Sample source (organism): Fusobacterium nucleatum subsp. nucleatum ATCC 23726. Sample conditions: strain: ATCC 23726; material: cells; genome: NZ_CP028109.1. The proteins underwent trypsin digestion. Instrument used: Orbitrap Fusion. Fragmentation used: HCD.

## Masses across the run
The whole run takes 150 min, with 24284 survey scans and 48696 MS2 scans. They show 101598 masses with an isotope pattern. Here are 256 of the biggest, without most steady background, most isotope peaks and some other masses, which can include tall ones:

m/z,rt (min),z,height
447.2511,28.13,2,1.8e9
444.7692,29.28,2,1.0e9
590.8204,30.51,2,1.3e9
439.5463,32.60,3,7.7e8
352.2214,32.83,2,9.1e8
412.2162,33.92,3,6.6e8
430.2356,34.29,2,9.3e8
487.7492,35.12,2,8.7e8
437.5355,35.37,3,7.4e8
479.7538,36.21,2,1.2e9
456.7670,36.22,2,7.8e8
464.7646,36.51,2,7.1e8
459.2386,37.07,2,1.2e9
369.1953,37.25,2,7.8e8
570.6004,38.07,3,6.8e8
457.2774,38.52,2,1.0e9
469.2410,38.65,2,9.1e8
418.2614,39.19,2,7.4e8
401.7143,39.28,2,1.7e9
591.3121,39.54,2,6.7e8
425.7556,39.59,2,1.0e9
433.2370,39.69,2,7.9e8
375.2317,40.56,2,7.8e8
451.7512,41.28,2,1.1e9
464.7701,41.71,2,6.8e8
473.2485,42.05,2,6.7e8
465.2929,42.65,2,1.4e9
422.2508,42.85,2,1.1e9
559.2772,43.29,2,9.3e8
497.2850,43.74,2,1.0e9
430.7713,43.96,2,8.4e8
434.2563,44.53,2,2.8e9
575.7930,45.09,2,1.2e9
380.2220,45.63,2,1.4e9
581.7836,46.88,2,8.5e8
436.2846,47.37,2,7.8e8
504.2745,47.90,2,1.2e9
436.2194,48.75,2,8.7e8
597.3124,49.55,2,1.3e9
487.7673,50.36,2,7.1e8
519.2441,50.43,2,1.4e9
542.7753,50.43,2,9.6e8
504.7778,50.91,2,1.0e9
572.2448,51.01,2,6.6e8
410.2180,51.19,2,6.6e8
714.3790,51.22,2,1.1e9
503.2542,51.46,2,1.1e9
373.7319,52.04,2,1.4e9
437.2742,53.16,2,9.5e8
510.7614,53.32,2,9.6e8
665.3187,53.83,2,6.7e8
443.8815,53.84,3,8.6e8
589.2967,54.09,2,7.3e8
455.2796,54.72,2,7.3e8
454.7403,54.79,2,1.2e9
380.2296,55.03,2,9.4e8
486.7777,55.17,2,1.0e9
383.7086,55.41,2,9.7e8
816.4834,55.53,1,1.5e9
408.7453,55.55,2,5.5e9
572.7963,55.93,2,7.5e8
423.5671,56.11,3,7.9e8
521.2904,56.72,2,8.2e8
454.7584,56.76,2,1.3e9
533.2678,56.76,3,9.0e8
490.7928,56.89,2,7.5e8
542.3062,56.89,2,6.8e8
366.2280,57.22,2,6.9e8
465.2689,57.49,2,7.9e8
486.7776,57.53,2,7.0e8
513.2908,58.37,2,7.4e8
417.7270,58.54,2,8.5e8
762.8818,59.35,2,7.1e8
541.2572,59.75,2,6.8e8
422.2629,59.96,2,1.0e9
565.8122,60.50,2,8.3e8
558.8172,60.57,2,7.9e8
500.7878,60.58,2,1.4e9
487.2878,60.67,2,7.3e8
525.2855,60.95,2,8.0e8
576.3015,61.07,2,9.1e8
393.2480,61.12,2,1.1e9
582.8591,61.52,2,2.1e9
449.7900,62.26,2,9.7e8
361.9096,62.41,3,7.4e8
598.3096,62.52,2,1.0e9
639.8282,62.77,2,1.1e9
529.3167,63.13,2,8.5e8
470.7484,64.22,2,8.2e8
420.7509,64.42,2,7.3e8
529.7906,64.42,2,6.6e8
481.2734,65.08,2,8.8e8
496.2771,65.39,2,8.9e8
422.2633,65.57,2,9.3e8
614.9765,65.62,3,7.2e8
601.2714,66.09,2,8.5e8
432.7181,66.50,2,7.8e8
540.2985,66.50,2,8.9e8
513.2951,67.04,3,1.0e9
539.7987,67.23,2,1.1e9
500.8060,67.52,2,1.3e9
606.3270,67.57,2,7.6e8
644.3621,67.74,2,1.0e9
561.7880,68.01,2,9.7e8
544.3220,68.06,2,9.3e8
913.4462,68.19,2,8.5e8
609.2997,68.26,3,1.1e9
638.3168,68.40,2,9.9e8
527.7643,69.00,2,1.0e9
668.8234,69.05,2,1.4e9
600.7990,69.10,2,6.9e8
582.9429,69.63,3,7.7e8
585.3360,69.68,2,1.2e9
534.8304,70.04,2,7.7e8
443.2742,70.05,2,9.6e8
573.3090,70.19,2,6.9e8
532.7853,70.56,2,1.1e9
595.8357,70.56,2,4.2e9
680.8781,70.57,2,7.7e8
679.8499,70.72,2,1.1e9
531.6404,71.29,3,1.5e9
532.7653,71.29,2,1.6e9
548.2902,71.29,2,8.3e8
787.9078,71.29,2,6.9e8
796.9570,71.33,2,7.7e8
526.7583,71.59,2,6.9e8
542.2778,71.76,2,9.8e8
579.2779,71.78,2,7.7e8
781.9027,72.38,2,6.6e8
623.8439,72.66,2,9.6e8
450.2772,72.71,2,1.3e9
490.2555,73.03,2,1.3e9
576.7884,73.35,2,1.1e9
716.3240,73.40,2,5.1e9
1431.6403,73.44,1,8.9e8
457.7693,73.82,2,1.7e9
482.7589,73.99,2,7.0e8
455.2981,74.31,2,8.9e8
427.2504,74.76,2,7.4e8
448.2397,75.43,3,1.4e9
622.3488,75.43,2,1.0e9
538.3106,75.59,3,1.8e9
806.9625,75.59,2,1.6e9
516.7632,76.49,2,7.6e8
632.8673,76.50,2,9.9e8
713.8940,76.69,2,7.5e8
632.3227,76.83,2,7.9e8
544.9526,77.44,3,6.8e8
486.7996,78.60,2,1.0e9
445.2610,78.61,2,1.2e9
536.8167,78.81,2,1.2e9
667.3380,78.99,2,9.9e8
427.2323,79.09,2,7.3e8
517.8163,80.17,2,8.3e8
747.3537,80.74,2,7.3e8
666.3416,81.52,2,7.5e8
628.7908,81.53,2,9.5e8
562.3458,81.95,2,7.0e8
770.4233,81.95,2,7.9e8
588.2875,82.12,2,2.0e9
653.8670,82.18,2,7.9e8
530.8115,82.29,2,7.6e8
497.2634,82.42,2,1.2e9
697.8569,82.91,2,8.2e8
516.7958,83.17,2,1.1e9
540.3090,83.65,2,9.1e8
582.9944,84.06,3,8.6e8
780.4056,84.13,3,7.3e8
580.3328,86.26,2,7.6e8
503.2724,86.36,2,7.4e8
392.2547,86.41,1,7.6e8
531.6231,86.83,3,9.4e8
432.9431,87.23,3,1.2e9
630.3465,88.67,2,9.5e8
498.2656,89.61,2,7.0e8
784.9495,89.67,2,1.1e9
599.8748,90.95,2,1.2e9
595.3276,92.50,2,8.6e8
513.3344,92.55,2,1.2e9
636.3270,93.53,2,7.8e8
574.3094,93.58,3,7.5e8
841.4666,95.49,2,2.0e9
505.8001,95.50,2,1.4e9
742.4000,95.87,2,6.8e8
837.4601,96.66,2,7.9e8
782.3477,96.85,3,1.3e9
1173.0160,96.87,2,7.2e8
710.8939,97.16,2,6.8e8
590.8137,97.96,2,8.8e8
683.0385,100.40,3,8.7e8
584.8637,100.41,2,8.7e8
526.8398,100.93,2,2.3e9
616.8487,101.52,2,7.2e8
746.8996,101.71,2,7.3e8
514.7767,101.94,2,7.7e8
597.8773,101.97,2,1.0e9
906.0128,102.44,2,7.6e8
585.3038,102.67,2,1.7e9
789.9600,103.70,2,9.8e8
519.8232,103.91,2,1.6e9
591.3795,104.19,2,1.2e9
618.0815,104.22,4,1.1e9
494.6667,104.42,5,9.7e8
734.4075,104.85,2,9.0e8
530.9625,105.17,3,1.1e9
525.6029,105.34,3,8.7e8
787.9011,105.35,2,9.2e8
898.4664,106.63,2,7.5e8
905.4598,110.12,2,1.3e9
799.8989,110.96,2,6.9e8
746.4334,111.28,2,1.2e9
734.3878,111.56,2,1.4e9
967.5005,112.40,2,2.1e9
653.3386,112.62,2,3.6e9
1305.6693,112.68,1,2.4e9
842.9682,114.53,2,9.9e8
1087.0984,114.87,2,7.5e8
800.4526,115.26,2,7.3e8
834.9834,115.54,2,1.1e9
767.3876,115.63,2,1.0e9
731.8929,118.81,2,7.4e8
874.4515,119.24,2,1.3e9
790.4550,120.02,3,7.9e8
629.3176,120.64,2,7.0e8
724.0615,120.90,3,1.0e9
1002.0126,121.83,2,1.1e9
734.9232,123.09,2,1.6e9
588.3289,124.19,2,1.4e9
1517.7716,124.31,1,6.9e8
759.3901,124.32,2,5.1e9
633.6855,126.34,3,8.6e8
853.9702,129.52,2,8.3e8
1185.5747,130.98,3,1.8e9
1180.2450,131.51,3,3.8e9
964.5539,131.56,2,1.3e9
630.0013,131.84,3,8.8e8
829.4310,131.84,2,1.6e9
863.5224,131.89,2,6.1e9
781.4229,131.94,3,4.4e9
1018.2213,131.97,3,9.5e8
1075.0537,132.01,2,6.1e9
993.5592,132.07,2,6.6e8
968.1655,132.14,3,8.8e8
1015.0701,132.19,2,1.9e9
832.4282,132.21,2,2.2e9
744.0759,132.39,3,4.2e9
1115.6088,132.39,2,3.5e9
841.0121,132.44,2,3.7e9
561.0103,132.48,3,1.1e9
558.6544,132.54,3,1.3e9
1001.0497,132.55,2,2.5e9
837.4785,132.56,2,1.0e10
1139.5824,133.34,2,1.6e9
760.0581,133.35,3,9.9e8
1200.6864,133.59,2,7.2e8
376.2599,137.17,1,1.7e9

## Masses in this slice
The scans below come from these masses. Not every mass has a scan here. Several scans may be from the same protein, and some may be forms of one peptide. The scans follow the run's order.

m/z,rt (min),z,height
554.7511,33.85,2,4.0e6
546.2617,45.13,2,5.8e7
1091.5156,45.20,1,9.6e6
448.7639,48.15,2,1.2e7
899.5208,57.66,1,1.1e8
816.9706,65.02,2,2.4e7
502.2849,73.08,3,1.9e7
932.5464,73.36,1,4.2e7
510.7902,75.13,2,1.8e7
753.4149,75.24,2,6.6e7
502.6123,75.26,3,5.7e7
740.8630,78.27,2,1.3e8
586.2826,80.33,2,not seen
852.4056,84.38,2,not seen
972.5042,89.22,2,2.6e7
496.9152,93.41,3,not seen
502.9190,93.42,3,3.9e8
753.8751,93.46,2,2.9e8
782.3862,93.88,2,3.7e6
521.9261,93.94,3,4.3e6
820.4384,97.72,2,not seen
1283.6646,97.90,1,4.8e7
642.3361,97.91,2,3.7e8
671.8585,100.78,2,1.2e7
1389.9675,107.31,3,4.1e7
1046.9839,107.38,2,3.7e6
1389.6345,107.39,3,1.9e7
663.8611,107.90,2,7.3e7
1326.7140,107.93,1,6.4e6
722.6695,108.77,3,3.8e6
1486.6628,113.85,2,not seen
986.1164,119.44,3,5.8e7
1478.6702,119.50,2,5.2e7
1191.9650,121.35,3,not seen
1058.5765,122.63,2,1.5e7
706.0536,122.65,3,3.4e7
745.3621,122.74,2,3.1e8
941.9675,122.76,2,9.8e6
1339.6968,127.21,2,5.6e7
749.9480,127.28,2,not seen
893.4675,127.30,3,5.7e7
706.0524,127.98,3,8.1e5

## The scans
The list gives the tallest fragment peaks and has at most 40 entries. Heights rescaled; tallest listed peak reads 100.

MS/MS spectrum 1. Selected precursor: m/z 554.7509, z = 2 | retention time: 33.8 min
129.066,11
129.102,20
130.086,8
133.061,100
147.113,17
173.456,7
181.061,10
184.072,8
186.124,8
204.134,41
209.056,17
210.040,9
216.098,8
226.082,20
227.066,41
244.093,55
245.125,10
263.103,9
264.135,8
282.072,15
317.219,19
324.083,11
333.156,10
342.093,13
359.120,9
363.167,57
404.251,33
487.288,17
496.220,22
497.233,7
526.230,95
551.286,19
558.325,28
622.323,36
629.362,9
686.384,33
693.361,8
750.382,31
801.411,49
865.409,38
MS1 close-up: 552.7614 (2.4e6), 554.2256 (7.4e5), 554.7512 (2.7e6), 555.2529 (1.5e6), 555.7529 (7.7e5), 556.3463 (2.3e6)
Putative peptide: DQN(deam)GAAM(ox)SLGK (confidence 99%)
Protein: Formate acetyltransferase (pflB, D5RDZ7)
Peaks accounted for: int(GA) = 129.066; y1-H2O = 129.102; y1-NH3 = 130.086; y1 = 147.113; y2-H2O = 186.124; y2 = 204.134; a2 = 216.098; b2-H2O = 226.082; b2-NH3 = 227.066; b2 = 244.093; y3 = 317.219; b3-NH3 = 342.093; b3 = 359.120; y4 = 404.251; y5-CH4SO = 487.288; y10²⁺ = 497.233; y5 = 551.286; y6-CH4SO = 558.325; y6 = 622.323; y7-CH4SO = 629.362; y8-CH4SO = 686.384; y7 = 693.361; y8 = 750.382; y9-CH4SO = 801.411; y9 = 865.409

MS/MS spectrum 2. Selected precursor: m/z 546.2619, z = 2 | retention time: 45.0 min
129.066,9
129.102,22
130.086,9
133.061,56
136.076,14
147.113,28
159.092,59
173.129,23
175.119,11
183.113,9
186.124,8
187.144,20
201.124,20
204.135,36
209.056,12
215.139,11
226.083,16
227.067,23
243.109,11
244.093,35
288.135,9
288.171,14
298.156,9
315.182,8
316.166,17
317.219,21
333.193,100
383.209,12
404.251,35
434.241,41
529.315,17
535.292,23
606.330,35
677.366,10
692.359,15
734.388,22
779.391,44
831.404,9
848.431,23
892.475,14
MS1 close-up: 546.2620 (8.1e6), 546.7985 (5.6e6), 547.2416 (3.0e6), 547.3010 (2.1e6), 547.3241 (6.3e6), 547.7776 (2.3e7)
Relative to scan 1, the neutral mass is about 16.98 Da lighter. Recurring here: scan 1's b2, y1, y2, y3 and y4. Shifted by that mass: scan 1's y9 to 848.431.
Putative peptide: DQNGAAMSLGK (confidence 99%)
Protein: Formate acetyltransferase (pflB, D5RDZ7)
Peaks accounted for: y1-H2O = 129.102; y1-NH3 = 130.086; y1 = 147.113; y2-H2O = 186.124; y2 = 204.135; b2-H2O = 226.083; b2-NH3 = 227.067; int(NGA) = 243.109; b2 = 244.093; y3 = 317.219; y4 = 404.251; y5 = 535.292; y6 = 606.330; y7 = 677.366; y8 = 734.388; y9-NH3 = 831.404; y9 = 848.431

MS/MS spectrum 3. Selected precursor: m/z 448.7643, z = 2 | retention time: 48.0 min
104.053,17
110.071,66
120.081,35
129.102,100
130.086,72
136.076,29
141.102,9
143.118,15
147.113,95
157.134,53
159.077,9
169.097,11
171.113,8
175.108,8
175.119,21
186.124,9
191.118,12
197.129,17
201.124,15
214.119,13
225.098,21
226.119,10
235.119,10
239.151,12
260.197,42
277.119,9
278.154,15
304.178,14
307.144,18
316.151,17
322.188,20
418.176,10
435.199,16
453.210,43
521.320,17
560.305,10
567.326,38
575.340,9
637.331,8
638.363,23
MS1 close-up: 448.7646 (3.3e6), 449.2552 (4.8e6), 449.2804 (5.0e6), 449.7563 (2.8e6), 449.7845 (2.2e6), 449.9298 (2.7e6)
Putative peptide: ALHSLDIK (confidence 25%) / something unlisted (confidence 75%)
Protein: Formate acetyltransferase (pflB, D5RDZ7), if the peptide is right
Peaks accounted for: imm. H = 110.071; y1-H2O = 129.102; y1-NH3 = 130.086; y1 = 147.113; a2 = 157.134; y2 = 260.197; b3-H2O = 304.178; int(SLD) = 316.151; b3 = 322.188; int(HSLD) = 453.210; y5 = 575.340; b6 = 637.331

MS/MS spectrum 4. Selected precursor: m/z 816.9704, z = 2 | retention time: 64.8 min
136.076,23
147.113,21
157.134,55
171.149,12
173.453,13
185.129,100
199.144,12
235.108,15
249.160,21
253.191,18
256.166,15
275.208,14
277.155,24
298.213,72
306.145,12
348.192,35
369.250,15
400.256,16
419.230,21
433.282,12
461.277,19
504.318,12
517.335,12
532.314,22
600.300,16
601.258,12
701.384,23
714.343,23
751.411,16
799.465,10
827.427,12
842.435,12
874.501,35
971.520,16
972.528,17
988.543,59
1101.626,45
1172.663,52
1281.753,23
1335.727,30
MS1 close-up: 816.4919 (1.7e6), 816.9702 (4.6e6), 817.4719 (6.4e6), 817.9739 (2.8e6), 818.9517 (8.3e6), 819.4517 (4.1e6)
Putative peptide: ALLYAINGGKDELKK (confidence 50%) / ALLYAINGGKDEIKK (confidence 50%)
The sequence fits with Ile and with Leu.
Protein: Formate acetyltransferase (pflB, D5RDZ7)
Peaks accounted for, taking the likeliest candidate: imm. Y = 136.076; y1 = 147.113; a2 = 157.134; b2 = 185.129; int(YA) = 235.108; int(LY-CO) = 249.160; y2 = 275.208; int(LY) = 277.155; b3 = 298.213; int(LYA) = 348.192; a4 = 433.282; b4 = 461.277; a5 = 504.318; y4 = 517.335; b5 = 532.314; y7-H2O = 799.465; y8 = 874.501; y9-NH3 = 971.520; y9-NH3 M+1 = 972.528; y9 = 988.543; y10 = 1101.626; y11 = 1172.663; y12 = 1335.727

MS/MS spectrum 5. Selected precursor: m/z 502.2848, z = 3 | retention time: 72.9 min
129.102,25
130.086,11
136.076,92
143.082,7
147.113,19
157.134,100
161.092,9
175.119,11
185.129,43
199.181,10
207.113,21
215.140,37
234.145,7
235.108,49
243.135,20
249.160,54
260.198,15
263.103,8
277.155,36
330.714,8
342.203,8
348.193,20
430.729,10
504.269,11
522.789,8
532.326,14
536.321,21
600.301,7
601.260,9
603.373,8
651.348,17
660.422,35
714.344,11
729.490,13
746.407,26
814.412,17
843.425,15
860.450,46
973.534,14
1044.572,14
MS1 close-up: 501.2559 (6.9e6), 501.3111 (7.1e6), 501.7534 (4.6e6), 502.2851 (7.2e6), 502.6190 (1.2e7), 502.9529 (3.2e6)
Putative peptide: ALLYAINGGKDELK (confidence 50%) / ALLYAINGGKDEIK (confidence 50%)
The sequence fits with Ile and with Leu.
Protein: Formate acetyltransferase (pflB, D5RDZ7)
Peaks accounted for, taking the likeliest candidate: y1-H2O = 129.102; y1-NH3 = 130.086; imm. Y = 136.076; y1 = 147.113; a2 = 157.134; b2 = 185.129; int(YA-CO) = 207.113; int(EL-CO) = 215.140; int(YA) = 235.108; int(EL) = 243.135; int(LY-CO) = 249.160; y2 = 260.198; int(LY) = 277.155; int(LYA) = 348.193; y8²⁺ = 430.729; y4 = 504.269; y10²⁺ = 522.789; y7 = 746.407; y8-NH3 = 843.425; y8 = 860.450; y9 = 973.534; y10 = 1044.572

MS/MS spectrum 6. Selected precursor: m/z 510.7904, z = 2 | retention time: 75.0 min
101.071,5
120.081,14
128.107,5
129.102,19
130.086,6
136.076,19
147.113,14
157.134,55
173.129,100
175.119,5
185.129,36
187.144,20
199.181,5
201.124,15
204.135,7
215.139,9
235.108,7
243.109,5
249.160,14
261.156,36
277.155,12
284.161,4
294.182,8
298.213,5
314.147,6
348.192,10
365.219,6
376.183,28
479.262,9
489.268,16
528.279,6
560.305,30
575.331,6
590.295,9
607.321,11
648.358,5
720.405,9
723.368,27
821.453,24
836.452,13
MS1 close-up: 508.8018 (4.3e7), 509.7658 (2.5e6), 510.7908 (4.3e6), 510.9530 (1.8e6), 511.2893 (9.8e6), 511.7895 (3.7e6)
Putative peptide: ALLYAIN(deam)GGK (confidence 99%)
Protein: Formate acetyltransferase (pflB, D5RDZ7)
Peaks accounted for: y1-H2O = 129.102; y1-NH3 = 130.086; imm. Y = 136.076; y1 = 147.113; a2 = 157.134; b2 = 185.129; y2 = 204.135; int(YA) = 235.108; int(LY-CO) = 249.160; y3 = 261.156; int(LY) = 277.155; b3 = 298.213; int(LYA) = 348.192; y4 = 376.183; y5 = 489.268; y6 = 560.305; y7 = 723.368; y8 = 836.452

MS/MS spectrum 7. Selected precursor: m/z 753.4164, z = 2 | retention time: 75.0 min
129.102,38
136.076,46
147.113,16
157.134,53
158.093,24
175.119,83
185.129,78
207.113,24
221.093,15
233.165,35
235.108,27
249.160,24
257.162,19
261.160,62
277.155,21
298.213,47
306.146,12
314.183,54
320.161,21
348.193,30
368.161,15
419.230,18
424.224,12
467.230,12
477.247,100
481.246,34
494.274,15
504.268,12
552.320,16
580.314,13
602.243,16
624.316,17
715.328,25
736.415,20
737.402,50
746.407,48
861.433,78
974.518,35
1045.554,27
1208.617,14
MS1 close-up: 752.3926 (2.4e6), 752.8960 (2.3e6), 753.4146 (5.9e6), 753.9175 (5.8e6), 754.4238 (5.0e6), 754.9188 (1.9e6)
Putative peptide: ALLYAIN(deam)GGKDELK (confidence 50%) / ALLYAIN(deam)GGKDEIK (confidence 50%)
The sequence fits with Ile and with Leu.
Protein: Formate acetyltransferase (pflB, D5RDZ7)
Peaks accounted for, taking the likeliest candidate: y1-H2O = 129.102; imm. Y = 136.076; y1 = 147.113; a2 = 157.134; b2 = 185.129; b3 = 298.213; int(LYA) = 348.193; y4 = 504.268; y7 = 746.407; y8 = 861.433; y9 = 974.518; y10 = 1045.554; y11 = 1208.617

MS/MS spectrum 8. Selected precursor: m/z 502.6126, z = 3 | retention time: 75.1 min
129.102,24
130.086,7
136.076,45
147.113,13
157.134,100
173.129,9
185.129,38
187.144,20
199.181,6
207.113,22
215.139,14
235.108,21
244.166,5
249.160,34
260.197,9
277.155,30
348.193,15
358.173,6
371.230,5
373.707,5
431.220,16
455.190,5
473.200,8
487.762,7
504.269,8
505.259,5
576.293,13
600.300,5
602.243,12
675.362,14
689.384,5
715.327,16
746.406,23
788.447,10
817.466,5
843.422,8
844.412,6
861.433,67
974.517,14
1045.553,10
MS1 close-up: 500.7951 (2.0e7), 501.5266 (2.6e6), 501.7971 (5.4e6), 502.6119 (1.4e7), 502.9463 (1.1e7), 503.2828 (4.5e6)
Putative peptide: ALLYAIN(deam)GGKDELK (confidence 50%) / ALLYAIN(deam)GGKDEIK (confidence 50%)
The sequence fits with Ile and with Leu.
Protein: Formate acetyltransferase (pflB, D5RDZ7)
Peaks accounted for, taking the likeliest candidate: y1-H2O = 129.102; y1-NH3 = 130.086; imm. Y = 136.076; y1 = 147.113; a2 = 157.134; b2 = 185.129; int(YA-CO) = 207.113; int(YA) = 235.108; int(LY-CO) = 249.160; y2 = 260.197; int(LY) = 277.155; int(LYA) = 348.193; int(N(deam)GGK) = 358.173; y3-H2O = 371.230; y7²⁺ = 373.707; y8²⁺ = 431.220; y9²⁺ = 487.762; y4 = 504.269; y6 = 689.384; y7 = 746.406; y8-H2O = 843.422; y8-NH3 = 844.412; y8 = 861.433; y9 = 974.517; y10 = 1045.553

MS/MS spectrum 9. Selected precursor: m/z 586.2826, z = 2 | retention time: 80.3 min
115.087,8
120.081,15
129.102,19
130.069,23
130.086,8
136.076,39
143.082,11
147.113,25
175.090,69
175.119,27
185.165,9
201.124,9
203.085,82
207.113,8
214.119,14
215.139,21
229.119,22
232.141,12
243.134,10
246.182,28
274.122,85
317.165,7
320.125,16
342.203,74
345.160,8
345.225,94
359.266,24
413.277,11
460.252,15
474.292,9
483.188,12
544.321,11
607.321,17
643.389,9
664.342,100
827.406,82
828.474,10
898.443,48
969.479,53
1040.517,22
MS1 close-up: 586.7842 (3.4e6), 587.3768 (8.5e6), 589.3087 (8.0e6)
Putative peptide: MAAAYGFDIGR (confidence 99%)
Protein: Formate acetyltransferase (pflB, D5RDZ7)
Peaks accounted for: int(AA-CO) = 115.087; imm. F = 120.081; imm. Y = 136.076; int(AA) = 143.082; a2 = 175.090; y1 = 175.119; int(DI-CO) = 201.124; b2 = 203.085; int(AAA) = 214.119; int(DI) = 229.119; y2 = 232.141; b3 = 274.122; a4 = 317.165; int(GFD) = 320.125; b4 = 345.160; y3 = 345.225; y4 = 460.252; int(YGFD) = 483.188; y5 = 607.321; y6 = 664.342; y7 = 827.406; y8 = 898.443; y9 = 969.479; y10 = 1040.517

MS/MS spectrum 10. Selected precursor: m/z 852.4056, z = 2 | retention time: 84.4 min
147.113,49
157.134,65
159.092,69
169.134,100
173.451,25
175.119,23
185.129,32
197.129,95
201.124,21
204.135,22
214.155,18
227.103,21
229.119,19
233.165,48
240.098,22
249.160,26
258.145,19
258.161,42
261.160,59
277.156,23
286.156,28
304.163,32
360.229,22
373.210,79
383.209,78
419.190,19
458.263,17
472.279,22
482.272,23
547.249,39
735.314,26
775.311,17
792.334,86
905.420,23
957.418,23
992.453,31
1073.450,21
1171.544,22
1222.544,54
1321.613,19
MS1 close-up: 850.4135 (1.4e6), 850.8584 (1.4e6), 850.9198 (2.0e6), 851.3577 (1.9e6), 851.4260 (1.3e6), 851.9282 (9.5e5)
Putative peptide: PVWVTESIGGMNNDGK (confidence 99%)
Protein: Formate acetyltransferase (pflB, D5RDZ7)
Peaks accounted for: y1 = 147.113; imm. W = 159.092; a2 = 169.134; b2 = 197.129; int(VT) = 201.124; y2 = 204.135; int(SIG) = 258.145; int(VW-CO) = 258.161; int(VW) = 286.156; b3 = 383.209; y5 = 547.249; y7 = 735.314; y8-NH3 = 775.311; y8 = 792.334; y9 = 905.420; y10 = 992.453; y12 = 1222.544; y13 = 1321.613

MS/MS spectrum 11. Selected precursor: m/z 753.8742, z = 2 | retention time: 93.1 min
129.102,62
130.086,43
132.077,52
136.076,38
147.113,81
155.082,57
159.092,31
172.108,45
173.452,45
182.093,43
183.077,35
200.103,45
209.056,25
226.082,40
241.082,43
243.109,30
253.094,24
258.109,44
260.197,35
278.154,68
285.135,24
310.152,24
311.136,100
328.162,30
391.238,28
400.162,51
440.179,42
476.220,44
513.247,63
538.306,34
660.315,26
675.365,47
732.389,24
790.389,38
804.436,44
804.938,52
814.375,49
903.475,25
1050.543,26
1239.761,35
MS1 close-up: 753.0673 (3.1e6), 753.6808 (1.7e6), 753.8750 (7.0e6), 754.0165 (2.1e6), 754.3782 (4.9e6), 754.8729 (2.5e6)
Putative peptide: QAQEFIDHFIMK (confidence 99%)
Protein: Formate acetyltransferase (pflB, D5RDZ7)
Peaks accounted for: y1-H2O = 129.102; y1-NH3 = 130.086; y1 = 147.113; a2 = 172.108; b2-H2O = 182.093; b2-NH3 = 183.077; b2 = 200.103; int(DH) = 253.094; int(QE) = 258.109; y2 = 278.154; int(HF) = 285.135; b3-H2O = 310.152; b3-NH3 = 311.136; b3 = 328.162; y3 = 391.238; int(DHF) = 400.162; b4-NH3 = 440.179; b8-H2O²⁺ = 476.220; int(FIDH) = 513.247; y4 = 538.306; y5 = 675.365; y6 = 790.389; b7-H2O = 814.375; y7 = 903.475; y8 = 1050.543

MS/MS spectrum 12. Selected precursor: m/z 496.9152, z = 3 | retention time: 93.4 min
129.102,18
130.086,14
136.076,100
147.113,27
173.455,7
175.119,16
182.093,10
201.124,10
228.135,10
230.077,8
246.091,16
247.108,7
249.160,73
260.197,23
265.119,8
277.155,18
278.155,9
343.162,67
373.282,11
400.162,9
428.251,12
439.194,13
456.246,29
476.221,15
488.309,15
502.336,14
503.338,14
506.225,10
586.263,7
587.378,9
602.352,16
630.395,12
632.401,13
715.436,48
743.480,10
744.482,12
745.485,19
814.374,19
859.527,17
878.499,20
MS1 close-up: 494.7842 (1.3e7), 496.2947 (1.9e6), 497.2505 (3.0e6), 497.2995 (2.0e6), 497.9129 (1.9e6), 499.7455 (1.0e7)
Putative peptide: QAQEFID(-h2o)HFIMK (confidence 30%) / QAQE(-h2o)FIDHFIMK (confidence 5%) / something unlisted (confidence 65%)
Same sequence; the site is what is uncertain.
Protein: Formate acetyltransferase (pflB, D5RDZ7), if the peptide is right
Peaks accounted for, taking the likeliest candidate: y1-H2O = 129.102; y1-NH3 = 130.086; y1 = 147.113; b2-H2O = 182.093; y2 = 278.155; b4-H2O = 439.194; b8²⁺ = 476.221; b5-H2O = 586.263; b7 = 814.374

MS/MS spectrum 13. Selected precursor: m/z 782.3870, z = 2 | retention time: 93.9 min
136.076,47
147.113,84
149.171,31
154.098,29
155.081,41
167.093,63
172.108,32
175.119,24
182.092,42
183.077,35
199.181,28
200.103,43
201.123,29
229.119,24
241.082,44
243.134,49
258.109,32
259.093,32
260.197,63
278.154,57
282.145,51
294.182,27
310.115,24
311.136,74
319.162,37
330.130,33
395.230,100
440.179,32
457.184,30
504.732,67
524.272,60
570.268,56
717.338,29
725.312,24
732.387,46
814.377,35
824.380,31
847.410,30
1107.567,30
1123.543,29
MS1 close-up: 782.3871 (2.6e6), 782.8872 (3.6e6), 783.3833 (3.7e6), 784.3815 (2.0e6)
Compared with scan 11, this peptide measures about 57.03 Da heavier. Shared peaks include that scan's b2, y1 and y2. Moved by the same mass: scan 11's y5 to 732.387, y6 to 847.410, y8 to 1107.567.
Putative peptide: QAQEFIDH(cam)FIMK (confidence 70%) / something unlisted (confidence 30%)
Protein: Formate acetyltransferase (pflB, D5RDZ7), if the peptide is right
Peaks accounted for: y1 = 147.113; a2 = 172.108; b2-H2O = 182.092; b2-NH3 = 183.077; b2 = 200.103; y2 = 278.154; b3-NH3 = 311.136; b4-NH3 = 440.179; int(DH(cam)F) = 457.184; b8-H2O²⁺ = 504.732; int(FIDH(cam)) = 570.268; y5 = 732.387; b7-H2O = 814.377; y6 = 847.410; y8 = 1107.567

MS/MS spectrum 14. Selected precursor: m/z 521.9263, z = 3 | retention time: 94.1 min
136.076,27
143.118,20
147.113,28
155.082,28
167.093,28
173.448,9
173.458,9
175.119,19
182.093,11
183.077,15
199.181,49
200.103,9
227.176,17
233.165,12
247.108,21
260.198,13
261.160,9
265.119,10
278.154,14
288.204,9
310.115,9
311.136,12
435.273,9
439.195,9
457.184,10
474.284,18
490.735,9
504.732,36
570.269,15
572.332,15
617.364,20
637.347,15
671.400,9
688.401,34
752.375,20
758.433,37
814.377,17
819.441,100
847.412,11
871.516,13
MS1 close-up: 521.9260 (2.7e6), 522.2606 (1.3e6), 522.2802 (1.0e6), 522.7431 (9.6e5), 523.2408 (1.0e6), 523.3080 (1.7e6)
Putative peptide: QAQEFIDH(cam)FIMK (confidence 35%) / something unlisted (confidence 65%)
Protein: Formate acetyltransferase (pflB, D5RDZ7), if the peptide is right
Peaks accounted for: y1 = 147.113; b2-H2O = 182.093; b2-NH3 = 183.077; b2 = 200.103; y2 = 278.154; b3-NH3 = 311.136; b4-H2O = 439.195; int(DH(cam)F) = 457.184; b8-H2O²⁺ = 504.732; int(FIDH(cam)) = 570.269; b7-H2O = 814.377; y6 = 847.412

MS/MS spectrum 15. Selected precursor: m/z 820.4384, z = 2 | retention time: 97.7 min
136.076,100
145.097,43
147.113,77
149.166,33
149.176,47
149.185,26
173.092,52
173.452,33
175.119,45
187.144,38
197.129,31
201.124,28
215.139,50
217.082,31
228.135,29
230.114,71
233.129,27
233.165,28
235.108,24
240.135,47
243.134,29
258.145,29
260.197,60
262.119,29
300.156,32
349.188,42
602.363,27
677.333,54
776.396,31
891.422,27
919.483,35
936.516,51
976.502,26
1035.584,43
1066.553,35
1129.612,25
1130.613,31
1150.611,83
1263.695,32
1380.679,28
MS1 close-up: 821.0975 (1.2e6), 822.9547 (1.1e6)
Putative peptide: TAGFLDVYIERDLK (confidence 99%)
Protein: Formate acetyltransferase (pflB, D5RDZ7)
Peaks accounted for: imm. Y = 136.076; a2 = 145.097; y1 = 147.113; b2 = 173.092; int(IE-CO) = 215.139; b3 = 230.114; int(IE) = 243.134; y2 = 260.197; y7-NH3 = 919.483; y7 = 936.516; y8 = 1035.584; y9 = 1150.611; y10 = 1263.695; b12 = 1380.679

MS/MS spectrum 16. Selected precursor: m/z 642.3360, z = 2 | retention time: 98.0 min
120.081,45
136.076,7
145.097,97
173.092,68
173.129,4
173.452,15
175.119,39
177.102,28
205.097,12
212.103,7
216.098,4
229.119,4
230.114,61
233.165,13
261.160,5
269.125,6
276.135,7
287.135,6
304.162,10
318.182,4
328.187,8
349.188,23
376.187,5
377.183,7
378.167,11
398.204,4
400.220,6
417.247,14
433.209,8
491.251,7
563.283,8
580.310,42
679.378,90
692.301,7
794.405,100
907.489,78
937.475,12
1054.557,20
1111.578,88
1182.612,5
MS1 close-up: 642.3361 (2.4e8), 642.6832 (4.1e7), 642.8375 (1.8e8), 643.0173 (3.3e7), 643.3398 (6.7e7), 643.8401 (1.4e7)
Against scan 15, this peptide measures about 356.20 Da lighter. The peaks in common include scan 15's b2 and b3. Moved by the same mass: that scan's y7 to 580.310 (y4 here), y8 to 679.378 (y5 here), y9 to 794.405 (y6 here), y10 to 907.489 (y7 here).
Putative peptide: TAGFLDVYIER (confidence 99%)
Protein: Formate acetyltransferase (pflB, D5RDZ7)
Peaks accounted for: imm. F = 120.081; imm. Y = 136.076; a2 = 145.097; b2 = 173.092; y1 = 175.119; int(GF-CO) = 177.102; int(GF) = 205.097; b3-H2O = 212.103; int(LD) = 229.119; b3 = 230.114; int(FL-CO) = 233.165; int(FL) = 261.160; int(AGF) = 276.135; y2-NH3 = 287.135; y2 = 304.162; int(GFL) = 318.182; int(LDV) = 328.187; a4 = 349.188; int(FLD) = 376.187; b4 = 377.183; int(DVY) = 378.167; y3-NH3 = 400.220; y3 = 417.247; int(GFLD) = 433.209; int(LDVY) = 491.251; y4-NH3 = 563.283; y4 = 580.310; y5 = 679.378; y6 = 794.405; y7 = 907.489; y8 = 1054.557; y9 = 1111.578; y10 = 1182.612

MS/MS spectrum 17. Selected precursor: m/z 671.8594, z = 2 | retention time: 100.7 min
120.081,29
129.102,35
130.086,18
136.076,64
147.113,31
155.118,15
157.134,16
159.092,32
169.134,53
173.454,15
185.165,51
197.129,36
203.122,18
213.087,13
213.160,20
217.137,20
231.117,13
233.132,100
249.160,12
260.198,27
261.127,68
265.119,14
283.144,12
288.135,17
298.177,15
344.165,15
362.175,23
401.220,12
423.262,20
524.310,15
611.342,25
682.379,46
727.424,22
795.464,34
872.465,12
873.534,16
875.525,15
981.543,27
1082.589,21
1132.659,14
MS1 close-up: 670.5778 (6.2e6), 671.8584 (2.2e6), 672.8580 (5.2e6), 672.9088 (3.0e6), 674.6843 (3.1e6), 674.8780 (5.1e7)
Putative peptide: M(ox)LTWLASTYIK (confidence 99%)
Protein: Formate acetyltransferase (pflB, D5RDZ7)
Peaks accounted for: y1-H2O = 129.102; y1-NH3 = 130.086; imm. Y = 136.076; y1 = 147.113; imm. W = 159.092; b2-CH4SO = 197.129; a2 = 233.132; y2 = 260.198; b2 = 261.127; int(TY) = 265.119; int(TW) = 288.135; b3-CH4SO = 298.177; b3-H2O = 344.165; b3 = 362.175; int(LTW) = 401.220; y3 = 423.262; y4 = 524.310; y5 = 611.342; y6 = 682.379; y7 = 795.464; y8 = 981.543; y9 = 1082.589

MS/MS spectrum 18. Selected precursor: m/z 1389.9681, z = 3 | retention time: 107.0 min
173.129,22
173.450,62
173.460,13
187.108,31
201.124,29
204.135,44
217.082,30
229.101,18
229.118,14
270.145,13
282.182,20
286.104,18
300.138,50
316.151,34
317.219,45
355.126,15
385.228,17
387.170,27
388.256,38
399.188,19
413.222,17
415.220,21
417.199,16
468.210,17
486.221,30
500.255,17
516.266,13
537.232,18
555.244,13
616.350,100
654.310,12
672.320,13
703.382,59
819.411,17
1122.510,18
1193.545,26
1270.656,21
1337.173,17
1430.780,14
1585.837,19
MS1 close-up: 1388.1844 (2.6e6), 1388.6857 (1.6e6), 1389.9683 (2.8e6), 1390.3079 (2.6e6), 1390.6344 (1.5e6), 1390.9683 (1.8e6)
Putative peptide: VSIDTSSLQYENDDIMRPQFGEDYGIAC(cam)C(cam)VSPMAIGK at M+1 (confidence 30%) / VSIDTSSLQYEN(deam)DDIMRPQFGEDYGIAC(cam)C(cam)VSPMAIGK (confidence 10%) / something unlisted (confidence 60%)
Protein: Formate acetyltransferase (pflB, D5RDZ7), if the peptide is right
Peaks accounted for, taking the likeliest candidate: int(SI-CO) = 173.129; b2 = 187.108; int(SI) = 201.124; y2 = 204.135; int(DT) = 217.082; int(PM) = 229.101; int(ID) = 229.118; b3-H2O = 282.182; int(PMA) = 300.138; int(SID) = 316.151; y3 = 317.219; int(SPMA) = 387.170; y4 = 388.256; int(PMAI) = 413.222; b4 = 415.220; int(SIDT) = 417.199; b5 = 516.266; y6 = 616.350; b7-H2O = 672.320; y7 = 703.382; y10 = 1122.510; y11 = 1193.545

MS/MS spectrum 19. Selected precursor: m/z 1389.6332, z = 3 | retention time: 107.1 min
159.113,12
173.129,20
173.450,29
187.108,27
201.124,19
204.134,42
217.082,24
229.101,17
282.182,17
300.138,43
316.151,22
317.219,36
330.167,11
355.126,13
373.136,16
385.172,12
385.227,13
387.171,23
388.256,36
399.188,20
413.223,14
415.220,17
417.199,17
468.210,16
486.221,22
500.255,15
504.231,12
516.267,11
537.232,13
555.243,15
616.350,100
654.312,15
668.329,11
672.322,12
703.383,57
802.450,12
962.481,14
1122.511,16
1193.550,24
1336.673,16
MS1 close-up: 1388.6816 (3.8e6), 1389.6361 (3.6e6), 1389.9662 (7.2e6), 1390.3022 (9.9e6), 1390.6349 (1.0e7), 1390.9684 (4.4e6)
Putative peptide: VSIDTSSLQYENDDIMRPQFGEDYGIAC(cam)C(cam)VSPMAIGK (confidence 90%)
Protein: Formate acetyltransferase (pflB, D5RDZ7)
Peaks accounted for: y3²⁺ = 159.113; int(SI-CO) = 173.129; b2 = 187.108; int(SI) = 201.124; y2 = 204.134; int(DT) = 217.082; int(PM) = 229.101; b3-H2O = 282.182; int(PMA) = 300.138; int(SID) = 316.151; y3 = 317.219; int(IDT) = 330.167; int(SPMA) = 387.171; y4 = 388.256; int(PMAI) = 413.223; b4 = 415.220; int(SIDT) = 417.199; b5 = 516.267; y6 = 616.350; b7-H2O = 672.322; y7 = 703.383; y8 = 802.450; y9 = 962.481; y10 = 1122.511; y11 = 1193.550

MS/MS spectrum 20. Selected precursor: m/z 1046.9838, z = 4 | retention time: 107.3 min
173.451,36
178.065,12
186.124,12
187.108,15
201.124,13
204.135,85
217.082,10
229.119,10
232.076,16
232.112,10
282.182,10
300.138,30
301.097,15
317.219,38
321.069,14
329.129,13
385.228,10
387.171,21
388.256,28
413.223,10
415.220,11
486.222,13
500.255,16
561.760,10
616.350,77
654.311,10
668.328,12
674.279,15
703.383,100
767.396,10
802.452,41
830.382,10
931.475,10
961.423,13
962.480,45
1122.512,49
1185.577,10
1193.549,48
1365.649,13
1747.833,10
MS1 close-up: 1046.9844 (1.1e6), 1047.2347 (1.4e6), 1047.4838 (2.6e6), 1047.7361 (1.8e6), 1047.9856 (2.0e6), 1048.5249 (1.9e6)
Putative peptide: VSIDTSSLQYENDDIM(ox)RPQFGEDYGIAC(cam)C(cam)VSPMAIGK at M+2 (confidence 80%) / VSIDTSSLQYEN(deam)DDIM(ox)RPQFGEDYGIAC(cam)C(cam)VSPMAIGK at M+1 (confidence 5%)
The extra dalton could be deamidation or an isotope peak.
Protein: Formate acetyltransferase (pflB, D5RDZ7)
Peaks accounted for, taking the likeliest candidate: y2-H2O = 186.124; b2 = 187.108; int(SI) = 201.124; y2 = 204.135; int(DT) = 217.082; int(ID) = 229.119; int(AC(cam)) = 232.076; b3-H2O = 282.182; int(PMA) = 300.138; y3 = 317.219; int(C(cam)C(cam)) = 321.069; int(SPMA) = 387.171; y4 = 388.256; int(PMAI) = 413.223; b4 = 415.220; y10²⁺ = 561.760; y6 = 616.350; int(PQFGED) = 674.279; y7 = 703.383; y8 = 802.452; b9 = 931.475; y9 = 962.480; y10 = 1122.512; y11 = 1193.549

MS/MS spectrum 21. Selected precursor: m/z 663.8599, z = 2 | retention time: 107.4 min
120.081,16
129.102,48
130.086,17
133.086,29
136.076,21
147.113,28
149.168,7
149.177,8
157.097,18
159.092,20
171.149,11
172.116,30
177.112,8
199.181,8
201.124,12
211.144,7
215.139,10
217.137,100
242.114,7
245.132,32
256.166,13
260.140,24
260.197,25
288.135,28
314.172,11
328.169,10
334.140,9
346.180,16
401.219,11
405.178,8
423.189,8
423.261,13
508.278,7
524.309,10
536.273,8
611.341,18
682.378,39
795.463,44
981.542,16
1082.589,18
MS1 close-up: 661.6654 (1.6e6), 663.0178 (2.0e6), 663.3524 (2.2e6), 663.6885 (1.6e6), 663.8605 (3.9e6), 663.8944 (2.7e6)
Against scan 17, this peptide measures about 16.00 Da lighter. Shared peaks include that scan's y2, y3, y4, y5, y6, y7, y8 and y9. Moved by the same mass: scan 17's b2 to 245.132, b3 to 346.180.
Putative peptide: MLTWLASTYIK (confidence 99%)
Protein: Formate acetyltransferase (pflB, D5RDZ7)
Peaks accounted for: y1-H2O = 129.102; y1-NH3 = 130.086; imm. Y = 136.076; y1 = 147.113; imm. W = 159.092; int(LT) = 215.139; a2 = 217.137; b2 = 245.132; int(TW-CO) = 260.140; y2 = 260.197; int(TW) = 288.135; b3-H2O = 328.169; b3 = 346.180; int(LTW) = 401.219; int(ASTY) = 423.189; y3 = 423.261; y4 = 524.309; y5 = 611.341; y6 = 682.378; y7 = 795.463; y8 = 981.542; y9 = 1082.589

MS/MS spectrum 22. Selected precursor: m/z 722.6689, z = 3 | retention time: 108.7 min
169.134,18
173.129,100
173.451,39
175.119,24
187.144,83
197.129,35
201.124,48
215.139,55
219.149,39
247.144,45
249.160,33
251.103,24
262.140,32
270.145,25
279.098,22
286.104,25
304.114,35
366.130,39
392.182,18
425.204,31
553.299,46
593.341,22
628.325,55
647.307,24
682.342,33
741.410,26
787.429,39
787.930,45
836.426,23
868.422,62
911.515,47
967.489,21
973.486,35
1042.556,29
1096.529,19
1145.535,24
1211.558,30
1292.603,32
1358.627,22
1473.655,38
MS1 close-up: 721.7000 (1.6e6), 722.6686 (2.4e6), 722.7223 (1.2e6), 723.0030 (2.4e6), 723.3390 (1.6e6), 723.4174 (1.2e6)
Putative peptide: ITSDYLDFDEVWEKYDK (confidence 99%)
Protein: Formate acetyltransferase (pflB, D5RDZ7)
Peaks accounted for: a2 = 187.144; b2-H2O = 197.129; b2 = 215.139; y2 = 262.140; int(TSD-H2O) = 286.104; int(TSD) = 304.114; int(SDY) = 366.130; int(DYL) = 392.182; y3 = 425.204; y4 = 553.299; y5 = 682.342; y6 = 868.422; y7 = 967.489; y8 = 1096.529; y9 = 1211.558; y10 = 1358.627; y11 = 1473.655
Probably co-isolated: SLSAQALSIFGDHQDIYAAR/3 at m/z 721.70, with y1 = 175.119; b2 = 201.124; y5 = 593.341; y7 = 836.426; y8 = 973.486; y10 = 1145.535; y11 = 1292.603

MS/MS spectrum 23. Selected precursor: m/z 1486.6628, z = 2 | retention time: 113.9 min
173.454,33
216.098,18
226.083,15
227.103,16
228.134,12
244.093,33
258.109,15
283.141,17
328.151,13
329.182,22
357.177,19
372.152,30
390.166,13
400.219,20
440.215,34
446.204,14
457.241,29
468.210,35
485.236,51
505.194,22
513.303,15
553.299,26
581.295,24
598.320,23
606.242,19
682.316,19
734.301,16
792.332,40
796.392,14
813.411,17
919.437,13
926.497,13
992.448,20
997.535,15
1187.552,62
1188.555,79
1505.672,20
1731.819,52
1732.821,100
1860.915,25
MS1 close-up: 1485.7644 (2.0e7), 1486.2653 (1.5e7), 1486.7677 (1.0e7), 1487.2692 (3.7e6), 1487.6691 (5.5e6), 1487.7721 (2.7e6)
Putative peptide: TPEYDQLFSGDPVW(ox)VTESIGGMNNDGK (confidence 55%) / something unlisted (confidence 45%)
Protein: Formate acetyltransferase (pflB, D5RDZ7), if the peptide is right
Peaks accounted for: b3 = 328.151; b5 = 606.242; b6 = 734.301; y8 = 792.332; y10 = 992.448; y14-H2O = 1505.672
Probably co-isolated: GAENILSQIAIKPGQYVPGNMYFTTTR/2 at m/z 1485.26, with b3 = 258.109; b4 = 372.152; b5 = 485.236; b6 = 598.320; b8 = 813.411; y7 = 919.437; b9 = 926.497; b10 = 997.535; y10 = 1187.552; y15 = 1731.819

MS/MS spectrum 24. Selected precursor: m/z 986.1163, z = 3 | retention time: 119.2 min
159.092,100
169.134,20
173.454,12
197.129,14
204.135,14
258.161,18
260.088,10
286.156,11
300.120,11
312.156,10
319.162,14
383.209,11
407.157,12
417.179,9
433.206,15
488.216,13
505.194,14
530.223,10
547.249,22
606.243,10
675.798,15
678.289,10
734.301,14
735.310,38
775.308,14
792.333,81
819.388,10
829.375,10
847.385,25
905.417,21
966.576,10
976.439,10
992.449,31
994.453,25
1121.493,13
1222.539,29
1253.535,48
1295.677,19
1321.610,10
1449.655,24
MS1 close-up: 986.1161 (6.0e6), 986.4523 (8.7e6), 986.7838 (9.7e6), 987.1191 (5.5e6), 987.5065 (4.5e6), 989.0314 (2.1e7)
Relative to scan 10, this peptide measures about 1252.53 Da heavier. The peaks in common include scan 10's y2, y5, y7, y8, y9, y10, y12 and y13. Shifted by that mass: that scan's b2 to 1449.655 (b13 here).
Putative peptide: TPEYDQLFSGDPVWVTESIGGMNNDGK (confidence 99%)
Protein: Formate acetyltransferase (pflB, D5RDZ7)
Peaks accounted for: imm. W = 159.092; int(PV-CO) = 169.134; int(PV) = 197.129; y2 = 204.135; int(VW-CO) = 258.161; int(SGD) = 260.088; int(VW) = 286.156; int(DPV) = 312.156; y3 = 319.162; int(PVW) = 383.209; int(YDQ) = 407.157; y4 = 433.206; y10-NH3²⁺ = 488.216; int(PEYD) = 505.194; y5-NH3 = 530.223; y5 = 547.249; b5 = 606.243; y6 = 678.289; b6 = 734.301; y7 = 735.310; y8-NH3 = 775.308; y8 = 792.333; a7 = 819.388; b7-H2O = 829.375; b7 = 847.385; y9 = 905.417; b8-H2O = 976.439; y10 = 992.449; b8 = 994.453; y11 = 1121.493; y12 = 1222.539; b11 = 1253.535; y13 = 1321.610; b13 = 1449.655

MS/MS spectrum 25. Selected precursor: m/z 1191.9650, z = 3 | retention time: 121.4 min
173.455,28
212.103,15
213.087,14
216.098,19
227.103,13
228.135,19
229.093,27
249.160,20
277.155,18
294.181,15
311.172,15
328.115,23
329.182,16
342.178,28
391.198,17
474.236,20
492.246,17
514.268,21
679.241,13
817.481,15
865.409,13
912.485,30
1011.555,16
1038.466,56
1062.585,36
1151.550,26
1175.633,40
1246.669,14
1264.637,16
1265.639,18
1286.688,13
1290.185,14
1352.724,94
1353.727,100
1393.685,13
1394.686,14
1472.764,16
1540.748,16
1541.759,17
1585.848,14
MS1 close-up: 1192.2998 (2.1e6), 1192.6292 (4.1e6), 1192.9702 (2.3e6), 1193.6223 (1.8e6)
Putative peptide: YLNTLYNLGTAPEPNLTILWSERLPENWKK (confidence 90%)
Protein: Formate acetyltransferase (pflB, D5RDZ7)
Peaks accounted for: a2 = 249.160; b2 = 277.155; int(LNT-H2O) = 311.172; int(LNT) = 329.182; b3 = 391.198; b4-H2O = 474.236; b4 = 492.246; b7-NH3 = 865.409; y17²⁺ = 1062.585; y19²⁺ = 1175.633; y10 = 1286.688; y22²⁺ = 1290.185; y11 = 1472.764; y12 = 1585.848

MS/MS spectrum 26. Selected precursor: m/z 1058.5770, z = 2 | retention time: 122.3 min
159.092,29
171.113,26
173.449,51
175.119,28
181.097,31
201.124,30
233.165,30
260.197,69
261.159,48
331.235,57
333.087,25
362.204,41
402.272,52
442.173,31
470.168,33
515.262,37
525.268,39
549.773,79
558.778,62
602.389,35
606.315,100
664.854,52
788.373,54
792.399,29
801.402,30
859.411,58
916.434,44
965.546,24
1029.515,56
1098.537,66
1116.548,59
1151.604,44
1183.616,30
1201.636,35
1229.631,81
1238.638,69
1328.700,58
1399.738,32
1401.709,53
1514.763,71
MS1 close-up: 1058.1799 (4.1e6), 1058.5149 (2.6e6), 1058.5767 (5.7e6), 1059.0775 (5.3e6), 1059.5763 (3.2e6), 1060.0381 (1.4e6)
Putative peptide: RTEAC(cam)GIAGLSIVADSLAAIK (confidence 99%)
Protein: Formate acetyltransferase (pflB, D5RDZ7)
Peaks accounted for: int(GI) = 171.113; int(LS) = 201.124; y2 = 260.197; y3 = 331.235; y4 = 402.272; b10²⁺ = 515.262; b11-H2O²⁺ = 549.773; b11²⁺ = 558.778; y6 = 602.389; b12-H2O²⁺ = 606.315; b13²⁺ = 664.854; b7 = 788.373; b16-H2O²⁺ = 792.399; b16²⁺ = 801.402; b8 = 859.411; b9 = 916.434; b10 = 1029.515; b11-H2O = 1098.537; b11 = 1116.548; a12 = 1201.636; b12 = 1229.631; b13 = 1328.700; b14 = 1399.738; b15 = 1514.763
Probably co-isolated: LFISANAYSGESGTIFSVVR/2 at m/z 1059.55, with y1 = 175.119; b2 = 261.159; y9 = 965.546; y11 = 1151.604; y12 = 1238.638; y13 = 1401.709

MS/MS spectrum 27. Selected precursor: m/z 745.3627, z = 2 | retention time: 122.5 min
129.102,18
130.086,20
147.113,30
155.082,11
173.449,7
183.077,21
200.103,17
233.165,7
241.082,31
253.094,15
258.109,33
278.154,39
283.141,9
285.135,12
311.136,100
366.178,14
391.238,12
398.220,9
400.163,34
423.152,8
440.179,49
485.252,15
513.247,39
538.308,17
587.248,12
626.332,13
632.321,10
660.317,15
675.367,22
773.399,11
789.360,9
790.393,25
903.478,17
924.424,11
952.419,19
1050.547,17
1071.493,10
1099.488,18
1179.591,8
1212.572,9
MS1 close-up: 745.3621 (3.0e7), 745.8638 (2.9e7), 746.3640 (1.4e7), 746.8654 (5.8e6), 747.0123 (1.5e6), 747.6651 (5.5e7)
Against scan 11, this peptide measures about 17.02 Da lighter. Recurring here: scan 11's y1, y2, y3, y4, y5, y6, y7 and y8. Shifted by that mass: that scan's b2 to 183.077, b3 to 311.136.
Putative peptide: (pyro)-QAQEFIDHFIMK (confidence 99%)
Protein: Formate acetyltransferase (pflB, D5RDZ7)
Peaks accounted for: y1-H2O = 129.102; y1-NH3 = 130.086; y1 = 147.113; a2 = 155.082; b2 = 183.077; int(AQ) = 200.103; int(DH) = 253.094; int(QE) = 258.109; y2 = 278.154; a3 = 283.141; int(HF) = 285.135; b3 = 311.136; int(IDH) = 366.178; y3 = 391.238; int(HFI) = 398.220; int(DHF) = 400.163; b4-NH3 = 423.152; b4 = 440.179; int(FIDH) = 513.247; y4 = 538.308; b5 = 587.248; y5 = 675.367; y6 = 790.393; y7 = 903.478; a8 = 924.424; b8 = 952.419; y8 = 1050.547; a9 = 1071.493; b9 = 1099.488; y9 = 1179.591; b10 = 1212.572

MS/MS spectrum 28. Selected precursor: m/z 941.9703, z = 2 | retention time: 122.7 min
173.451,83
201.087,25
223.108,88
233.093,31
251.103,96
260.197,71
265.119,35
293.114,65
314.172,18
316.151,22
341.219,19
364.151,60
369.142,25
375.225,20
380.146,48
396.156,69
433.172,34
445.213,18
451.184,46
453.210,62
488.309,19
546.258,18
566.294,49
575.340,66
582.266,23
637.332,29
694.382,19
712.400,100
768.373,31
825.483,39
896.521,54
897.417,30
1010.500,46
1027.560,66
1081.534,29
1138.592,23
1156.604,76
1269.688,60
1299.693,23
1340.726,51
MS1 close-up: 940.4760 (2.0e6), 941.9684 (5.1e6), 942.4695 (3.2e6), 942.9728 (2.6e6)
Putative peptide: YSYEALEMALHSLDIK (confidence 99%)
Protein: Formate acetyltransferase (pflB, D5RDZ7)
Peaks accounted for: int(EA) = 201.087; a2 = 223.108; b2-H2O = 233.093; b2 = 251.103; y2 = 260.197; int(YE-CO) = 265.119; int(YE) = 293.114; int(EAL) = 314.172; int(SLD) = 316.151; int(YEA) = 364.151; y3 = 375.225; int(SYE) = 380.146; b3-H2O = 396.156; int(ALEM) = 445.213; int(SYEA) = 451.184; int(HSLD) = 453.210; y4 = 488.309; y5 = 575.340; y6 = 712.400; y7 = 825.483; y8 = 896.521; y9 = 1027.560; y10-H2O = 1138.592; y10 = 1156.604; y11 = 1269.688; y12 = 1340.726

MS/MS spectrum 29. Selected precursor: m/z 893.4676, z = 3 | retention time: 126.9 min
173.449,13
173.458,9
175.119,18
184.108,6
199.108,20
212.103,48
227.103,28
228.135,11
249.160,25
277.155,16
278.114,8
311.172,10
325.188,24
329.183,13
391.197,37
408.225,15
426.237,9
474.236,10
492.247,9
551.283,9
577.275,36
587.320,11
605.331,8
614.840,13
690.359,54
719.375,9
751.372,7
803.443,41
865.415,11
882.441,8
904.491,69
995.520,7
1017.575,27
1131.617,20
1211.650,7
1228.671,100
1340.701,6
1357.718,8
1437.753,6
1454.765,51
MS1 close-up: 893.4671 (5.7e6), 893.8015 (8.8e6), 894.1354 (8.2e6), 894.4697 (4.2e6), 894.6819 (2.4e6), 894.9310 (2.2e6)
Compared with scan 25, the neutral mass is about 895.49 Da lighter. Shared peaks include that scan's b2, b3 and b4. Shifted by that mass, divided by the ion's charge: that scan's y11 to 577.275 (y4 here), y12 to 690.359 (y5 here), y17²⁺ to 614.840 (y10²⁺ here).
Putative peptide: YLNTLYNLGTAPEPNLTILWSER (confidence 99%)
Protein: Formate acetyltransferase (pflB, D5RDZ7)
Peaks accounted for: y1 = 175.119; int(PN-CO) = 184.108; int(PE-CO) = 199.108; int(PN) = 212.103; int(PE) = 227.103; int(LN) = 228.135; a2 = 249.160; b2 = 277.155; int(YN) = 278.114; int(LNT-H2O) = 311.172; int(PNL) = 325.188; int(LNT) = 329.183; b3 = 391.197; int(PNLT) = 426.237; b4-H2O = 474.236; b4 = 492.247; int(PEPNL) = 551.283; y4 = 577.275; b5-H2O = 587.320; b5 = 605.331; y10²⁺ = 614.840; y5 = 690.359; y12-NH3²⁺ = 719.375; b6-NH3 = 751.372; y6 = 803.443; b7-NH3 = 865.415; b7 = 882.441; y7 = 904.491; b8 = 995.520; y8 = 1017.575; y9 = 1131.617; y10-NH3 = 1211.650; y10 = 1228.671; y11 = 1357.718; y12-NH3 = 1437.753; y12 = 1454.765

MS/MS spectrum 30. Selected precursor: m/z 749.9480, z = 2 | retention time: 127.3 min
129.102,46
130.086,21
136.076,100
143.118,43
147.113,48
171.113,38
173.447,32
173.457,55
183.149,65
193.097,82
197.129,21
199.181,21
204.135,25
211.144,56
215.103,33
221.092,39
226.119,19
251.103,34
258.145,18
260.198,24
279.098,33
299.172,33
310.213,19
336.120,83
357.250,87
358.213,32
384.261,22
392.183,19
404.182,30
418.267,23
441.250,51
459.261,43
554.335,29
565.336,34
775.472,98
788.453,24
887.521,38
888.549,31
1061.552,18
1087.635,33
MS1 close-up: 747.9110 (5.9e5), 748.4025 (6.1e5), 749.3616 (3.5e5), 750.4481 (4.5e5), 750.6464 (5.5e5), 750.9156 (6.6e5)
Compared with scan 26, this peptide measures about 617.26 Da lighter. Recurring here: scan 26's y2. Shifted by that mass: scan 26's b7 to 171.113 (b2 here), b9 to 299.172 (b4 here).
Putative peptide: GIAGLSIVADSLAAIK (confidence 90%)
Protein: Formate acetyltransferase (pflB, D5RDZ7)
Peaks accounted for: y1-H2O = 129.102; y1-NH3 = 130.086; a2 = 143.118; y1 = 147.113; b2 = 171.113; y2 = 260.198; b4 = 299.172; y4-H2O = 384.261; y8 = 788.453; y9 = 887.521; y11 = 1087.635

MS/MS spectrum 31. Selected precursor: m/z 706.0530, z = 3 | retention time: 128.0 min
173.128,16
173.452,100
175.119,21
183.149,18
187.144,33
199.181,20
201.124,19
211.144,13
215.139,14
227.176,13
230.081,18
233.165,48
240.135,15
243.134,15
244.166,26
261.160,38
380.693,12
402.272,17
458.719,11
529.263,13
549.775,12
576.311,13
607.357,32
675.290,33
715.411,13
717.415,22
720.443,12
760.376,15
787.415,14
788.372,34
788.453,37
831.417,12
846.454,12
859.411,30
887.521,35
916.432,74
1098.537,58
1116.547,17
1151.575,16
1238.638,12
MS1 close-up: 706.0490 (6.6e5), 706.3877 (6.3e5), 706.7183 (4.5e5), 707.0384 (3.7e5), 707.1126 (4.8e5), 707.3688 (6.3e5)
Same neutral mass as scan 26, at another charge, but 6 min later. Shared peaks include scan 26's b7, b8, b9, b11 and y4.
Putative peptide: RTEAC(cam)GIAGLSIVADSLAAIK (confidence 90%)
Protein: Formate acetyltransferase (pflB, D5RDZ7)
Peaks accounted for: y4 = 402.272; b9²⁺ = 458.719; b11-H2O²⁺ = 549.775; b6 = 675.290; y7 = 717.415; a7 = 760.376; b7 = 788.372; y8 = 788.453; a8 = 831.417; b8 = 859.411; y9 = 887.521; b9 = 916.432; b11-H2O = 1098.537; b11 = 1116.547

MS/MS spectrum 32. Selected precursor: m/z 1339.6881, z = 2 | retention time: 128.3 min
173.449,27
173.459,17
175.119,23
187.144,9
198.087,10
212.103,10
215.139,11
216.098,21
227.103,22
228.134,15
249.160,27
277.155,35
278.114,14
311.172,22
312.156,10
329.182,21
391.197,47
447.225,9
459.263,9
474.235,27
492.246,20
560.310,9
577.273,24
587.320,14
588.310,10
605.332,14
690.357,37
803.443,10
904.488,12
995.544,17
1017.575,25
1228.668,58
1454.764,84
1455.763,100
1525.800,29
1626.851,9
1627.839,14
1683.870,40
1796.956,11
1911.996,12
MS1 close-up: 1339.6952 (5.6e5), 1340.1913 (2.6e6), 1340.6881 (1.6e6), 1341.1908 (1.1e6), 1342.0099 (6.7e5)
Same neutral mass as scan 29, in a different charge state. Shared peaks include scan 29's y1, y4, y5, y6, y7, y8, y10 and y12.
Putative peptide: YLNTLYNLGTAPEPNLTILWSER (confidence 90%)
Protein: Formate acetyltransferase (pflB, D5RDZ7)
Peaks accounted for: y1 = 175.119; int(TL-CO) = 187.144; int(NT-H2O) = 198.087; int(PN) = 212.103; int(TL) = 215.139; int(NT) = 216.098; int(PE) = 227.103; int(LN) = 228.134; a2 = 249.160; b2 = 277.155; int(YN) = 278.114; int(LNT-H2O) = 311.172; int(LNT) = 329.182; b3 = 391.197; b4-H2O = 474.235; b4 = 492.246; y4 = 577.273; b5-H2O = 587.320; b5 = 605.332; y5 = 690.357; y6 = 803.443; y7 = 904.488; y8 = 1017.575; y10 = 1228.668; y12 = 1454.764; y12 M+1 = 1455.763; y13 = 1525.800; y14 = 1626.851; y15 = 1683.870; y16 = 1796.956

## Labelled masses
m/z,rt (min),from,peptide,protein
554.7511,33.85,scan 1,DQN(deam)GAAM(ox)SLGK,pflB
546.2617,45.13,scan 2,DQNGAAMSLGK,pflB
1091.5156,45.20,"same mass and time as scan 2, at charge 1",DQNGAAMSLGK,pflB
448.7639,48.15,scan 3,ALHSLDIK (only a guess),"pflB, if the peptide is right"
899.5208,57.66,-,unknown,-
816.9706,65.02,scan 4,ALLYAINGGKDELKK (I or L uncertain),pflB
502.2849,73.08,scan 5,ALLYAINGGKDELK (I or L uncertain),pflB
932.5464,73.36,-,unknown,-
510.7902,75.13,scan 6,ALLYAIN(deam)GGK,pflB
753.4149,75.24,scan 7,ALLYAIN(deam)GGKDELK (I or L uncertain),pflB
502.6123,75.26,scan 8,ALLYAIN(deam)GGKDELK (I or L uncertain),pflB
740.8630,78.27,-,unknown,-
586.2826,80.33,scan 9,MAAAYGFDIGR,pflB
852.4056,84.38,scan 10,PVWVTESIGGMNNDGK,pflB
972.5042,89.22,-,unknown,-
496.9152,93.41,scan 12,QAQEFID(-h2o)HFIMK (only a guess),"pflB, if the peptide is right"
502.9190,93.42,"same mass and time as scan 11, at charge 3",QAQEFIDHFIMK,pflB
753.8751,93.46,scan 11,QAQEFIDHFIMK,pflB
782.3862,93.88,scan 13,QAQEFIDH(cam)FIMK (uncertain),"pflB, if the peptide is right"
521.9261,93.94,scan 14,QAQEFIDH(cam)FIMK (only a guess),"pflB, if the peptide is right"
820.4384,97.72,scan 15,TAGFLDVYIERDLK,pflB
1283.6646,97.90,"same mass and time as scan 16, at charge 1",TAGFLDVYIER,pflB
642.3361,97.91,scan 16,TAGFLDVYIER,pflB
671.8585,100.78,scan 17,M(ox)LTWLASTYIK,pflB
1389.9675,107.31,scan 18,VSIDTSSLQYENDDIMRPQFGEDYGIAC(cam)C(cam)VSPMAIGK at M+1 (only a guess),"pflB, if the peptide is right"
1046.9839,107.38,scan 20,VSIDTSSLQYENDDIM(ox)RPQFGEDYGIAC(cam)C(cam)VSPMAIGK at M+2 (uncertain),pflB
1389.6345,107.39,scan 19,VSIDTSSLQYENDDIMRPQFGEDYGIAC(cam)C(cam)VSPMAIGK,pflB
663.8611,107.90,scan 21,MLTWLASTYIK,pflB
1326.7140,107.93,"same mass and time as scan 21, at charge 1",MLTWLASTYIK,pflB
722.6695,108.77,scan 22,ITSDYLDFDEVWEKYDK,pflB
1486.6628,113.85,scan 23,TPEYDQLFSGDPVW(ox)VTESIGGMNNDGK (uncertain),"pflB, if the peptide is right"
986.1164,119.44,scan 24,TPEYDQLFSGDPVWVTESIGGMNNDGK,pflB
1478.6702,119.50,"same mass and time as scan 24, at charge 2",TPEYDQLFSGDPVWVTESIGGMNNDGK,pflB
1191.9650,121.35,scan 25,YLNTLYNLGTAPEPNLTILWSERLPENWKK,pflB
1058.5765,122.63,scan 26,RTEAC(cam)GIAGLSIVADSLAAIK,pflB
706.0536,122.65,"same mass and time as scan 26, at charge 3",RTEAC(cam)GIAGLSIVADSLAAIK,pflB
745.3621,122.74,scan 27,(pyro)-QAQEFIDHFIMK,pflB
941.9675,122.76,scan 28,YSYEALEMALHSLDIK,pflB
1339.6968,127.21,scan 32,YLNTLYNLGTAPEPNLTILWSER,pflB
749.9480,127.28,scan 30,GIAGLSIVADSLAAIK,pflB
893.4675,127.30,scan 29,YLNTLYNLGTAPEPNLTILWSER,pflB
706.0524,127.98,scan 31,RTEAC(cam)GIAGLSIVADSLAAIK,pflB

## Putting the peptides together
- Scans 1, 2, 4, 5, 6, 7, 8, 9, 10, 11, 15, 16, 17, 19, 20, 21, 22, 24, 25, 26, 27, 28, 29, 30, 31 and 32: 18 peptides of Formate acetyltransferase (pflB, D5RDZ7). These scans cover residues 224-234, 256-280, 288-299, 308-334, 344-373, 378-414, 428-442, 454-481 and 493-529 of its 743 residues. Scans 3, 12, 13, 14, 18 and 23 may belong here too.